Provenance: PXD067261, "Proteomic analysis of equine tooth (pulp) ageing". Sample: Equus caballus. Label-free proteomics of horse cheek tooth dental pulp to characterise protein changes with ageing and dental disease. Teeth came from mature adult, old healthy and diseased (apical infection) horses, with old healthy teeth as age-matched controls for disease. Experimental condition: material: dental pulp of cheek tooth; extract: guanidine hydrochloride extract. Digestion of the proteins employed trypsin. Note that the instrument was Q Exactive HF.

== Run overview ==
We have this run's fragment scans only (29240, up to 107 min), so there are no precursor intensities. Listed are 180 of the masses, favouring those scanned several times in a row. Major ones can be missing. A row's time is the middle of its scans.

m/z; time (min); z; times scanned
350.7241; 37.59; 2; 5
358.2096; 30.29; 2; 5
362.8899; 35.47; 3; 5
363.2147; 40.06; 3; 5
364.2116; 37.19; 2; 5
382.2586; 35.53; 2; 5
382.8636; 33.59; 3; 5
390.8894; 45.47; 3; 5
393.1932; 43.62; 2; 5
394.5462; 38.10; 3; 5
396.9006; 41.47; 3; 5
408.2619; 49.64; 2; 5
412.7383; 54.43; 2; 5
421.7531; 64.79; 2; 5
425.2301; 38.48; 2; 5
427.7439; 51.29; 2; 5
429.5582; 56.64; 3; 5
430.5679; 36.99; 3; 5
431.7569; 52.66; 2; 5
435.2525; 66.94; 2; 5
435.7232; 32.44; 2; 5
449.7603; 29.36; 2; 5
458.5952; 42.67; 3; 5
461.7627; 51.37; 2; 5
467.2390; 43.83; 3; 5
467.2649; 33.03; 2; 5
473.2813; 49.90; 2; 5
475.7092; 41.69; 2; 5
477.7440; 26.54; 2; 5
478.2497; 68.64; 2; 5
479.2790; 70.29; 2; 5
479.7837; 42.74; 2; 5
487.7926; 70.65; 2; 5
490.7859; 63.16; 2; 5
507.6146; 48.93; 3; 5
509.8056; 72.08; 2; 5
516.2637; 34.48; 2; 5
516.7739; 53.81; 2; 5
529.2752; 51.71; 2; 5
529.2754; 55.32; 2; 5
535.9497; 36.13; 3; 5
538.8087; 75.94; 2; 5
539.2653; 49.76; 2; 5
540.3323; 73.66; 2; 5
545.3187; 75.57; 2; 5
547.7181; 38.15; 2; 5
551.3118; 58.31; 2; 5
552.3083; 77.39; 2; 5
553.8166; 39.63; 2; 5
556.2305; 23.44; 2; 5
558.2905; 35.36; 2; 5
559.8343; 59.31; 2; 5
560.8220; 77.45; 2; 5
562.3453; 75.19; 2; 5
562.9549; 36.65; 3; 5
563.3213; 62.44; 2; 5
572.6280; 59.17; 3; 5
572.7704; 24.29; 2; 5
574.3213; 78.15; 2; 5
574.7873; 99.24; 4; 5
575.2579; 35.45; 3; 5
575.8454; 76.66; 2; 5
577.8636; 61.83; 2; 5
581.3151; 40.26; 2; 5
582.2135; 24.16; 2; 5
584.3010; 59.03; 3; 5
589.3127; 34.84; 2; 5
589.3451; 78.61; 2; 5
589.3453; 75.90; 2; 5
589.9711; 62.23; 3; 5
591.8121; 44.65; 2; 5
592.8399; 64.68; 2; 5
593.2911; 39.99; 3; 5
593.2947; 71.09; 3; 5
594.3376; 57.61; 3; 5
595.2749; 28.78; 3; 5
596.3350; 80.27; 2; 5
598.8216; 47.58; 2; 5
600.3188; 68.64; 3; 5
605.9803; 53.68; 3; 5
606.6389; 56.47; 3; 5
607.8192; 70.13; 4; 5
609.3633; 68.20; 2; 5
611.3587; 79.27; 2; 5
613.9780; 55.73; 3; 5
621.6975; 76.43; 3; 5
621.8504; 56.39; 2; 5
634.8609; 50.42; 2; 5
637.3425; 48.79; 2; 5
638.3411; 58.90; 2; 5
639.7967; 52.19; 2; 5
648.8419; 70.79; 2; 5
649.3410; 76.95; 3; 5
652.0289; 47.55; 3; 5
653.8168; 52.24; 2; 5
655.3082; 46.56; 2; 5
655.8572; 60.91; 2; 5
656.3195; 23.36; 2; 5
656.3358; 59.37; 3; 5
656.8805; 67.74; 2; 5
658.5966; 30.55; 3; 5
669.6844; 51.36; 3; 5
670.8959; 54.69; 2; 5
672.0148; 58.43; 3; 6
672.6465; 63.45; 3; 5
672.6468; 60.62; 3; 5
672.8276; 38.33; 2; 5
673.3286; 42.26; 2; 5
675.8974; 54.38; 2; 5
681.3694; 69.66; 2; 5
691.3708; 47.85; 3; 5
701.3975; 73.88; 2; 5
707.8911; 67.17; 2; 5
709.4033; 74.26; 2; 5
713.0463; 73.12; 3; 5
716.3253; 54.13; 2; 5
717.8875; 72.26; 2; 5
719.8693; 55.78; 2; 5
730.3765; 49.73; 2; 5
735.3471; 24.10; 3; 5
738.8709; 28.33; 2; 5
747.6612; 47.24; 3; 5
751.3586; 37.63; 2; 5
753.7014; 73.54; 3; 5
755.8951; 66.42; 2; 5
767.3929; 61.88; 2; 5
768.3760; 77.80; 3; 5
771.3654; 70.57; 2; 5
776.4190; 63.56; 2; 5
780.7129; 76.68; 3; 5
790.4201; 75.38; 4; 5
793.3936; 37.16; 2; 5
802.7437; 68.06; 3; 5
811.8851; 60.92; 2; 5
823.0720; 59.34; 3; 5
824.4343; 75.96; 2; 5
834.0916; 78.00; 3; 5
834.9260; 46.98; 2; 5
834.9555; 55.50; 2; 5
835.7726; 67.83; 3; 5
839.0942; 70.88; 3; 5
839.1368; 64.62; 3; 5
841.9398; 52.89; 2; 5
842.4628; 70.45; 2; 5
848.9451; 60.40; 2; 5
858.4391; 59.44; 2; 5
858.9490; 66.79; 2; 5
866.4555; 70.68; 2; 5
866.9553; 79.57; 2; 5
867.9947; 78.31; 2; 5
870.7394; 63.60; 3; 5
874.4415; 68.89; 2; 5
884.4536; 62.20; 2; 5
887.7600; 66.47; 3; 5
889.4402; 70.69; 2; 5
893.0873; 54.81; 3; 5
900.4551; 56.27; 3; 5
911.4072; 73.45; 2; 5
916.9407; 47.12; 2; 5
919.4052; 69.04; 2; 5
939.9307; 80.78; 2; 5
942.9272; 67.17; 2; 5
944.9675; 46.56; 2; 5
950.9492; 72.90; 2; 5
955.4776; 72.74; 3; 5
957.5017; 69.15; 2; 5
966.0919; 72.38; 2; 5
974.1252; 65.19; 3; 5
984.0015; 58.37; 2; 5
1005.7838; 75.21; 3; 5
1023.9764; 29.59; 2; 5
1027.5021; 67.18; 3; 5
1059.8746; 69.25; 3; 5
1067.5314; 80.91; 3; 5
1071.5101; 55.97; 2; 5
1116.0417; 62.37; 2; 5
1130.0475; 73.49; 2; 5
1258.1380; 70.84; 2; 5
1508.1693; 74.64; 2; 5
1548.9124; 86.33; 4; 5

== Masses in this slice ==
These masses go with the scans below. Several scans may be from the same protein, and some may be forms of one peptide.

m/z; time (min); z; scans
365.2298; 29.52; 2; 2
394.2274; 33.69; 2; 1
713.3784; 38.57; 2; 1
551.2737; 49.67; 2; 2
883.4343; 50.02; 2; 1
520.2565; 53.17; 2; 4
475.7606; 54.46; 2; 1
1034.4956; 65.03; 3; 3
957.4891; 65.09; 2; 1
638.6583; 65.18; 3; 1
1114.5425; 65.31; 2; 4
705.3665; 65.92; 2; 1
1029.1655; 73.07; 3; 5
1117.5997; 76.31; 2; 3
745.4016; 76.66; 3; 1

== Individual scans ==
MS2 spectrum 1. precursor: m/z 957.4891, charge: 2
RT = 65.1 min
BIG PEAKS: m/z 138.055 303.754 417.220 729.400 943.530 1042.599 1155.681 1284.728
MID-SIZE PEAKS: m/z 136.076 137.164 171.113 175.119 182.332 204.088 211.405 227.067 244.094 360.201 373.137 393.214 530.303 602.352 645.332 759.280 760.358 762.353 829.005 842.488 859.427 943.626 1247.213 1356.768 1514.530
Ion assignments:
  171.113 internal-AV
  175.119 y1
  227.067 b2-NH3
  244.094 b2
  360.201 y3
  373.137 b3
  530.303 y5
  729.400 y7
  759.280 b7
  842.488 y8
  943.530 y9
  1042.599 y10
  1155.681 y11
  1284.728 y12
Call: NEEDAAELVTLAQAVNAR 0.99
From: Ubiquitin-like modifier-activating enzyme 1 (UBA1, A0A9L0SGW6)

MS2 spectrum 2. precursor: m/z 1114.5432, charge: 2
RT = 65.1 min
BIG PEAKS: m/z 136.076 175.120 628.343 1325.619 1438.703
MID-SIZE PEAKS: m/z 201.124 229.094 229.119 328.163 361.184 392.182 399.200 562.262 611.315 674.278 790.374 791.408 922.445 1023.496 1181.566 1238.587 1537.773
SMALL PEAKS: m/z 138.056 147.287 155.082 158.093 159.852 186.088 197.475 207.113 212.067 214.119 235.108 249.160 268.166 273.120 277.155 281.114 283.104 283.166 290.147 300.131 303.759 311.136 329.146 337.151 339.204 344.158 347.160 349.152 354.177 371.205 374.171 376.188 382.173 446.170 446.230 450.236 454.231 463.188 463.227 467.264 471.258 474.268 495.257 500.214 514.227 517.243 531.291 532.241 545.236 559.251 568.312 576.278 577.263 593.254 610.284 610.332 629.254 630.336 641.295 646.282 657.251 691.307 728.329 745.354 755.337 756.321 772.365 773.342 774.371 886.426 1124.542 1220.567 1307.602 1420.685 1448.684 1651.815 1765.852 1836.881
Ion assignments:
  136.076 imm(Y)
  155.082 internal-PG
  158.093 y1-NH3
  175.120 y1
  186.088 internal-AN
  201.124 a2
  207.113 internal-YA-CO
  214.119 internal-NV
  229.094 internal-NN
  229.119 b2
  235.108 internal-YA
  249.160 internal-LY-CO
  268.166 internal-PGI
  273.120 y2-NH3
  277.155 internal-LY
  290.147 y2
  300.131 internal-ANN
  328.163 internal-NNV
  339.204 internal-PGIA
  344.158 y3-NH3
  349.152 internal-YAN
  361.184 y3
  374.171 b3-H2O
  392.182 b3
  399.200 internal-ANNV
  454.231 internal-PGIAD
  474.268 y4
  531.291 y5
  559.251 b5-H2O
  577.263 b5
  610.332 y6-H2O
  611.315 y6-NH3
  628.343 y6
  674.278 b6-NH3
  691.307 b6
  772.365 b7-H2O
  773.342 b7-NH3
  790.374 b7
  791.408 y7
  886.426 b8-NH3
  922.445 y8
  1023.496 y9
  1124.542 y10
  1181.566 y11
  1220.567 y12-H2O
  1238.587 y12
  1307.602 y13-H2O
  1325.619 y13
  1420.685 y14-H2O
  1438.703 y14
  1537.773 y15
  1651.815 y16
  1765.852 y17
  1836.881 y18
Call: DLYANNVLSGGTTMYPGIADR 0.99
From: a variant or close relative of Actin, cytoplasmic 1 (ACTB, P60708)

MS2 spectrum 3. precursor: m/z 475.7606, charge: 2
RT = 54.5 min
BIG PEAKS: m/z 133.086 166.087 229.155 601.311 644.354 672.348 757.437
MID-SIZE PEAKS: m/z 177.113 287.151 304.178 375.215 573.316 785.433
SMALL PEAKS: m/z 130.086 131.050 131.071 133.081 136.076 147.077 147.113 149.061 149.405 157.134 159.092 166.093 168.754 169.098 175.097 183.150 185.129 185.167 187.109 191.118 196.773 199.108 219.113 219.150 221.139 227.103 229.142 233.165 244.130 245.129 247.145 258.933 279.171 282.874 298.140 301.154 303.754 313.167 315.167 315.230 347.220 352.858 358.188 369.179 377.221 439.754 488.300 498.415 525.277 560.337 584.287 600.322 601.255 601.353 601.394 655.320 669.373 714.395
Ion assignments:
  157.134 internal-AL-CO
  166.087 y1
  169.098 internal-AP
  185.129 internal-AL
  199.108 internal-PE-CO
  227.103 internal-PE
  279.171 y2
  287.151 b2-NH3
  298.140 internal-APE
  304.178 b2
  347.220 a3
  358.188 b3-NH3
  369.179 internal-APEA
  375.215 b3
  573.316 a5
  584.287 b5-NH3
  601.311 b5
  644.354 a6
  655.320 b6-NH3
  672.348 b6
  757.437 a7
  785.433 b7
Call: FRAPEALF 0.98
From: a variant or close relative of Actin, cytoplasmic 1 (ACTB, P60708)

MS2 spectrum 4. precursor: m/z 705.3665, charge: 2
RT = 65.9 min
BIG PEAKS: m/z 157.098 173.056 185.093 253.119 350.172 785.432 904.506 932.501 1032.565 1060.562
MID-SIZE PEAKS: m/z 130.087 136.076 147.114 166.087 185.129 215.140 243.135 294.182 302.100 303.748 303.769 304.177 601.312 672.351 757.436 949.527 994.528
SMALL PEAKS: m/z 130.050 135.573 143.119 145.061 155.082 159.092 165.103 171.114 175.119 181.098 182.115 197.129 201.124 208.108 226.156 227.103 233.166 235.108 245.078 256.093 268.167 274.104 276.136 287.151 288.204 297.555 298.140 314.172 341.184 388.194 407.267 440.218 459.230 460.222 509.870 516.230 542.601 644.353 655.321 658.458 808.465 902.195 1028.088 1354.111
Compared with scan 3, the neutral mass is about 459.21 Da heavier. The peaks in common include scan 3's b2, b5, b6, b7 and y1.
Ion assignments:
  166.087 y1
  235.108 y2-H2O
  253.119 y2
  287.151 b2-NH3
  298.140 internal-APE
  304.177 b2
  314.172 internal-EAL
  350.172 y3
  460.222 y4-H2O
  601.312 b5
  644.353 a6
  655.321 b6-NH3
  672.351 b6
  757.436 a7
  785.432 b7
  904.506 a8
  932.501 b8
  1032.565 a9
  1060.562 b9
Call: FRAPEALFQPSF 0.99
From: a variant or close relative of Actin, cytoplasmic 1 (ACTB, P60708)

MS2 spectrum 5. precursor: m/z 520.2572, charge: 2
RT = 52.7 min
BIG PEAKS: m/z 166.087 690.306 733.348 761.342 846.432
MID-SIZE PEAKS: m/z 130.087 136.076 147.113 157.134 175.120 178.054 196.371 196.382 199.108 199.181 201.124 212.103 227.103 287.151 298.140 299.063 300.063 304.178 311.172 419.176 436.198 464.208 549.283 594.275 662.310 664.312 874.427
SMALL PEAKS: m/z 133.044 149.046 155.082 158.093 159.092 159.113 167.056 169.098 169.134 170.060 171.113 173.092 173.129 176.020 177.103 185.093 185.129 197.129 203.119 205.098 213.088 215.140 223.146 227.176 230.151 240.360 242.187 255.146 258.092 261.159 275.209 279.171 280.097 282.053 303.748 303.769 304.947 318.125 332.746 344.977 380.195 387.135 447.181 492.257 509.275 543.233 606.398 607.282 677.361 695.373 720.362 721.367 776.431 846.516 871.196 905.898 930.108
Ion assignments:
  133.044 imm(C(cam))
  166.087 y1
  261.159 y2-H2O
  279.171 y2
  287.151 b2-NH3
  298.140 internal-PEA
  304.178 b2
  387.135 internal-C[Carbamidomethyl]PE
  447.181 b3-NH3
  464.208 b3
  543.233 internal-RC[Carbamidomethyl]PE
  662.310 a5
  690.306 b5
  733.348 a6
  761.342 b6
  846.432 a7
  874.427 b7
Call: FRC[Carbamidomethyl]PEAIF 0.45 / FRC[Carbamidomethyl]PEALF 0.45
I/L variants: identical fragment masses.
From: Actin, cytoplasmic 1 (ACTB, P60708)

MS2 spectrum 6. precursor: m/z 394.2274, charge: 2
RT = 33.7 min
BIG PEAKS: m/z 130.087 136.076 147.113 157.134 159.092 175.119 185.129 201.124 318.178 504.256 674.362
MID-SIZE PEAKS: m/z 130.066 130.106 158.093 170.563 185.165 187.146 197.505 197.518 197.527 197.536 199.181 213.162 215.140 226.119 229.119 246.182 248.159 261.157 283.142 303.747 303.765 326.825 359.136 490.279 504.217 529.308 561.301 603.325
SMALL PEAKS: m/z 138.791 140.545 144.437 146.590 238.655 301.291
Ion assignments:
  130.087 y1-NH3
  147.113 y1
  157.134 a2
  159.092 imm(W)
  185.129 b2
  261.157 y2
  318.178 y3
  504.256 y4
  603.325 y5
  674.362 y6
Call: IAVWGNK 0.99
From: a variant or close relative of Glutathione S-transferase (A0A3Q2I9R9)

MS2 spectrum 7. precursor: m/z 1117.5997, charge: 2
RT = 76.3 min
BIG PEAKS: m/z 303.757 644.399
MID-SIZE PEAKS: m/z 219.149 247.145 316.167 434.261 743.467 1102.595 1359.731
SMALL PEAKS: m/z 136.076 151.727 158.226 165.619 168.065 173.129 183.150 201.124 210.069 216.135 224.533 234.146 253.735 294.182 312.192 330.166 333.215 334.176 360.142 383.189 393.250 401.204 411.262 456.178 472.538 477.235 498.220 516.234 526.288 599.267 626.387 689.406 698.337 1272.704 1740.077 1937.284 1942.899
Ion assignments:
  173.129 internal-SL-CO
  201.124 internal-SL
  216.135 y2-H2O
  219.149 a2
  234.146 y2
  247.145 b2
  294.182 internal-PLT-H2O
  312.192 internal-PLT
  316.167 b3-H2O
  330.166 internal-SLE
  333.215 y3
  334.176 b3
  360.142 internal-TEE
  401.204 internal-SLEA
  411.262 internal-VPLT
  434.261 y4
  477.235 internal-FSLE
  626.387 y6-H2O
  644.399 y6
  743.467 y7
  1102.595 y10
  1272.704 y12
  1359.731 y13
Call: VFSLEADLSGITEEVPLTVSK 0.99
From: Serpin domain-containing protein (A0A9L0RRV2)

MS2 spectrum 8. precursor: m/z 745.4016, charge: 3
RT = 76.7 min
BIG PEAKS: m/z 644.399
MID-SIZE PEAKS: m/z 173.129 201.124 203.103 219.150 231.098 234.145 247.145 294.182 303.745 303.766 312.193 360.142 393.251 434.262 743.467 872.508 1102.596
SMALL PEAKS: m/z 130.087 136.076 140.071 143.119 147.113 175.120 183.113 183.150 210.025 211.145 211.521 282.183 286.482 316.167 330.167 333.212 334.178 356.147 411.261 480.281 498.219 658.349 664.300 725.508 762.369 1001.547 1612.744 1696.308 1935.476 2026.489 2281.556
Same neutral mass as scan 7, in a different charge state and at about the same time. Recurring here: that scan's b2, b3, y2, y3, y4, y6, y7 and y10.
Ion assignments:
  130.087 y1-NH3
  147.113 y1
  173.129 internal-SL-CO
  183.113 internal-SL-H2O
  183.150 internal-PL-CO
  201.124 internal-SL
  203.103 internal-TE-CO
  211.145 internal-PL
  219.150 a2
  231.098 internal-TE
  234.145 y2
  247.145 b2
  294.182 internal-PLT-H2O
  312.193 internal-PLT
  316.167 b3-H2O
  330.167 internal-SLE
  333.212 y3
  334.178 b3
  360.142 internal-TEE
  411.261 internal-VPLT
  434.262 y4
  644.399 y6
  743.467 y7
  762.369 b7
  872.508 y8
  1001.547 y9
  1102.596 y10
Call: VFSLEADLSGITEEVPLTVSK 0.99
From: Serpin domain-containing protein (A0A9L0RRV2)

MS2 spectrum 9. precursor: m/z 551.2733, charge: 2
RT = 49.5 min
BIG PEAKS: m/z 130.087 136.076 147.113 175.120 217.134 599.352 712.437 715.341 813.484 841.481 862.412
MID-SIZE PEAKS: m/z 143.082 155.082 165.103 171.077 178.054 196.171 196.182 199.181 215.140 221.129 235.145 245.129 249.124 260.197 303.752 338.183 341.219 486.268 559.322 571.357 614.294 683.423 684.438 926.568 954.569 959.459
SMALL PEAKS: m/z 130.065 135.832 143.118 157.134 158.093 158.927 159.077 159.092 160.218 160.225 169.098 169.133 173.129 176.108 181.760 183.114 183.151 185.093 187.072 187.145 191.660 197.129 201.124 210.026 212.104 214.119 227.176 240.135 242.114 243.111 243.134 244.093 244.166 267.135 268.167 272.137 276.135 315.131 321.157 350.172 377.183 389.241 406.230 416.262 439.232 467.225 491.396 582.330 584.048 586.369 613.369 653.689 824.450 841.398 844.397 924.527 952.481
Ion assignments:
  136.076 imm(Y)
  143.082 b2
  158.093 y1-NH3
  175.120 y1
  240.135 b3
  321.157 y2-NH3
  338.183 y2
  467.225 y3
  614.294 y4
  715.341 y5
  844.397 y6-H2O
  862.412 y6
  959.459 y7
Call: AAPFTFEYR 0.99
From: inorganic diphosphatase (PPA1, L7MRR5)

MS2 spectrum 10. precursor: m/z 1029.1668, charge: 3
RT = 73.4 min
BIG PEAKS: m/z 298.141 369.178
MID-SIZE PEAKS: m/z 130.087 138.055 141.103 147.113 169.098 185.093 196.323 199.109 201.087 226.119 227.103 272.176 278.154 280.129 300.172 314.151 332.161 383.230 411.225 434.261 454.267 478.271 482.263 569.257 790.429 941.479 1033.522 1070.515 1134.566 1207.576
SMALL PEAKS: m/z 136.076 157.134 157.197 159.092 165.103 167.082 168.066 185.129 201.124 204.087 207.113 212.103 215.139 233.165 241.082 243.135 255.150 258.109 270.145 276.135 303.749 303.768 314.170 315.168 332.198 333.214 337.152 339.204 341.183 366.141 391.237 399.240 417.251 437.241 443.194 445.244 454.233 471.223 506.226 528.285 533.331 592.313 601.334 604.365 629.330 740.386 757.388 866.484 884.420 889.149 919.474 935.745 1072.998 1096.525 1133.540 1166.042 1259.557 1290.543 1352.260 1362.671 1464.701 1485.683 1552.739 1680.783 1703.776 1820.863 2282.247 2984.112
Ion assignments:
  130.087 y1-NH3
  141.103 a2
  147.113 y1
  169.098 b2
  270.145 a3
  278.154 y2
  280.129 b3-H2O
  298.141 b3
  314.151 internal-PSF-H2O
  314.170 internal-EAL
  315.168 internal-NSI
  332.161 internal-PSF
  332.198 internal-ALF
  341.183 a4
  369.178 b4
  391.237 y3
  411.225 internal-PEAL
  445.244 internal-PSFL
  454.267 a5
  478.271 y4
  482.263 b5
  592.313 y5
  601.334 a6
  629.330 b6
  757.388 b7
  941.479 b9
  1070.515 y9
  1072.998 b20++
  1207.576 y10
  1464.701 y13
  1680.783 y15
  1820.863 y17-CH4SO
Call: APEALFQPSFLGM[Oxidation]ESSGIHETTFNSIMK 0.99
From: a variant or close relative of Actin, cytoplasmic 1 (ACTB, P60708)

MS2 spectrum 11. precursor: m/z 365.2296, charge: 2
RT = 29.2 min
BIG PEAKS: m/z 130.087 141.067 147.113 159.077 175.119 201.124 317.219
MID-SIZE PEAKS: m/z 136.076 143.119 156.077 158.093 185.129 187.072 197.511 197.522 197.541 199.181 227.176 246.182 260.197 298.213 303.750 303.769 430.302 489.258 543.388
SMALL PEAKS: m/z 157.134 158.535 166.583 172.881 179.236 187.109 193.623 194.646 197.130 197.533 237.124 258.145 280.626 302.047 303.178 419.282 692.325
Ion assignments:
  130.087 y1-NH3
  147.113 y1
  159.077 a2
  187.072 b2
  246.182 y2
  298.213 internal-IIA
  317.219 y3
  430.302 y4
  543.388 y5
Call: GEIIAVK 0.99
From: inorganic diphosphatase (PPA1, L7MRR5)

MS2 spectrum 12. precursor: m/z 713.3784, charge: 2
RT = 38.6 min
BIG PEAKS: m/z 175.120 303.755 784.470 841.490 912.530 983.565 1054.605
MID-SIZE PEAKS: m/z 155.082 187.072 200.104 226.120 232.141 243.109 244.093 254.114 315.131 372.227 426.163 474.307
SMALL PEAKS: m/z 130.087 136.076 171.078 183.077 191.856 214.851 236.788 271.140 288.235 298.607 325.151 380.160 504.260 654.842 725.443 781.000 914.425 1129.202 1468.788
Ion assignments:
  155.082 internal-GP
  175.120 y1
  187.072 internal-DA
  200.104 internal-AQ
  226.120 internal-AGP
  244.093 b3
  271.140 internal-AQA
  315.131 internal-DAQ
  426.163 b5-NH3
  474.307 y4
  784.470 y8
  841.490 y9
  912.530 y10
  983.565 y11
  1054.605 y12
Call: GDAQAAAGPGGVSVLR 0.99
From: BTB domain-containing protein (LOC111771768, A0A3Q2KYR8)

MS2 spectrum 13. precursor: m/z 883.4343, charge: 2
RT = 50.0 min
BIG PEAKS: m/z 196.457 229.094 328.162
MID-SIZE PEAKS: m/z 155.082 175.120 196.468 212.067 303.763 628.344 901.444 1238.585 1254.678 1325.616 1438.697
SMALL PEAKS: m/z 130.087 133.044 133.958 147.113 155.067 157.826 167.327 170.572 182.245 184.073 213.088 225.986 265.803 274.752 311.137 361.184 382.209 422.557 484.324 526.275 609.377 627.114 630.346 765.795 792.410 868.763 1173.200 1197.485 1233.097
Compared with scan 2, the neutral mass is about 462.22 Da lighter. Recurring here: that scan's y1, y3, y6, y12, y13 and y14. Moved by the same mass: scan 2's b6 to 229.094 (b2 here), b7 to 328.162 (b3 here).
Ion assignments:
  155.082 internal-PG
  175.120 y1
  212.067 b2-NH3
  229.094 b2
  311.137 b3-NH3
  328.162 b3
  361.184 y3
  628.344 y6
  1238.585 y12
  1325.616 y13
  1438.697 y14
Call: NNVLSGGTTMYPGIADR 0.90
From: a variant or close relative of Actin, cytoplasmic 1 (ACTB, P60708)

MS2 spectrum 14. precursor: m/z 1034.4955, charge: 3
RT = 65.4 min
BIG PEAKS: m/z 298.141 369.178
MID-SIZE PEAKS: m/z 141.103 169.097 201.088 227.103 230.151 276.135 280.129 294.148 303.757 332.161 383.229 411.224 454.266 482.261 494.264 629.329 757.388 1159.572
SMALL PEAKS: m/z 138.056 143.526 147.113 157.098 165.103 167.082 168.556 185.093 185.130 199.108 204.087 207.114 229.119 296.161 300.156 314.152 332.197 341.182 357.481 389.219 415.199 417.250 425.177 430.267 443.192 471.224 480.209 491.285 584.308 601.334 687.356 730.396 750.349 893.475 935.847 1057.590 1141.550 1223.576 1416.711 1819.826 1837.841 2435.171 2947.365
Compared with scan 10, this peptide measures about 15.99 Da heavier. The peaks in common include scan 10's b2, b3, b4, b5, b6, b7 and y1. Moved by the same mass: scan 10's y2 to 294.148, y4 to 494.264, y10 to 1223.576.
Ion assignments:
  141.103 a2
  147.113 y1
  157.098 internal-PS-CO
  167.082 internal-PS-H2O
  169.097 b2
  185.093 internal-PS
  185.130 internal-AL
  199.108 internal-PE-CO
  201.088 internal-EA
  227.103 internal-PE
  230.151 y2-CH4SO
  276.135 internal-FQ
  280.129 b3-H2O
  294.148 y2
  298.141 b3
  314.152 internal-PSF-H2O
  332.161 internal-PSF
  332.197 internal-ALF
  341.182 a4
  369.178 b4
  389.219 y3-H2O
  411.224 internal-PEAL
  430.267 y4-CH4SO
  454.266 a5
  482.261 b5
  494.264 y4
  601.334 a6
  629.329 b6
  757.388 b7
  893.475 y8-CH4SO
  1159.572 y10-CH4SO
  1223.576 y10
  1416.711 y13-CH4SO
Call: APEALFQPSFLGM[Oxidation]ESSGIHETTFNSIM[Oxidation]K 0.90
From: a variant or close relative of Actin, cytoplasmic 1 (ACTB, P60708)

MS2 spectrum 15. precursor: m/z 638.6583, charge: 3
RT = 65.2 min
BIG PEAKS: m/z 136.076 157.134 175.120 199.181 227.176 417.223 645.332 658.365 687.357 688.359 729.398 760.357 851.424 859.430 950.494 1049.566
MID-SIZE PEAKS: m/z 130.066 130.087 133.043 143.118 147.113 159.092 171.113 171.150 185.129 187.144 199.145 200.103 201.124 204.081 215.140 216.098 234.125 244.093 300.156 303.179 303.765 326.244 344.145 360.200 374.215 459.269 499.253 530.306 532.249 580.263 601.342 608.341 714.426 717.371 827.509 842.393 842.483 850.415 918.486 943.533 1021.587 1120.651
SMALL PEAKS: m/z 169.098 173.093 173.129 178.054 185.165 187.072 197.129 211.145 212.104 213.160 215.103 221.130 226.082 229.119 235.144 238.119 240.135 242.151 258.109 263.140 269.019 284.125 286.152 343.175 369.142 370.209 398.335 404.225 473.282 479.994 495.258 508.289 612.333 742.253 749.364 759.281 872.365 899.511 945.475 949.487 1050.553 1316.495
Same neutral mass as scan 1, at another charge and at about the same time. Shared peaks include scan 1's b2, b7, y1, y3, y5, y7, y8 and y9.
Ion assignments:
  175.120 y1
  216.098 a2
  226.082 b2-H2O
  244.093 b2
  343.175 y3-NH3
  360.200 y3
  459.269 y4
  530.306 y5
  658.365 y6
  729.398 y7
  742.253 b7-NH3
  759.281 b7
  842.483 y8
  872.365 b8
  943.533 y9
Call: NEEDAAELVTLAQAVNAR 0.99
From: Ubiquitin-like modifier-activating enzyme 1 (UBA1, A0A9L0SGW6)
Apparently also in the isolation window: LLVVYPWTQR, 2+, precursor 637.87. Ions: b2 227.176, y2 303.179, b3 326.244, y3 404.225, y5 687.357, y7 949.487

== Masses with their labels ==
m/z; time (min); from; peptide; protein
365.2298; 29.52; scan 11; GEIIAVK; PPA1
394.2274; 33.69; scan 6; IAVWGNK; a variant or close relative of Glutathione S-transferase (A0A3Q2I9R9)
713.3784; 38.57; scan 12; GDAQAAAGPGGVSVLR; BTB domain-containing protein (A0A3Q2KYR8)
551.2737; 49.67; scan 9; AAPFTFEYR; PPA1
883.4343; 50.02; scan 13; NNVLSGGTTMYPGIADR; a variant or close relative of ACTB
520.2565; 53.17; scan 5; FRC[Carbamidomethyl]PEAIF (I or L uncertain); ACTB
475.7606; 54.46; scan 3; FRAPEALF; a variant or close relative of ACTB
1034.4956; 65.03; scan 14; APEALFQPSFLGM[Oxidation]ESSGIHETTFNSIM[Oxidation]K; a variant or close relative of ACTB
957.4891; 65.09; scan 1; NEEDAAELVTLAQAVNAR; UBA1
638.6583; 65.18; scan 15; NEEDAAELVTLAQAVNAR; UBA1
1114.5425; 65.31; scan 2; DLYANNVLSGGTTMYPGIADR; a variant or close relative of ACTB
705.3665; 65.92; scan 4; FRAPEALFQPSF; a variant or close relative of ACTB
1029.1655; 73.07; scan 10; APEALFQPSFLGM[Oxidation]ESSGIHETTFNSIMK; a variant or close relative of ACTB
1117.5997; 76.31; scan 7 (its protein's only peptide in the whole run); VFSLEADLSGITEEVPLTVSK; Serpin domain-containing protein (A0A9L0RRV2) (rests on one peptide)
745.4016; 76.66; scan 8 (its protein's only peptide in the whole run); VFSLEADLSGITEEVPLTVSK; Serpin domain-containing protein (A0A9L0RRV2) (rests on one peptide)

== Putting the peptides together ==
- Scans 2, 3, 4, 5, 10, 13 and 14: 6 peptides of Actin, cytoplasmic 1 (ACTB, P60708) or of its close relatives.
- Scans 9 and 11: 2 peptides of inorganic diphosphatase (PPA1, L7MRR5). These scans cover residues 31-39 and 154-160 of its 310 residues.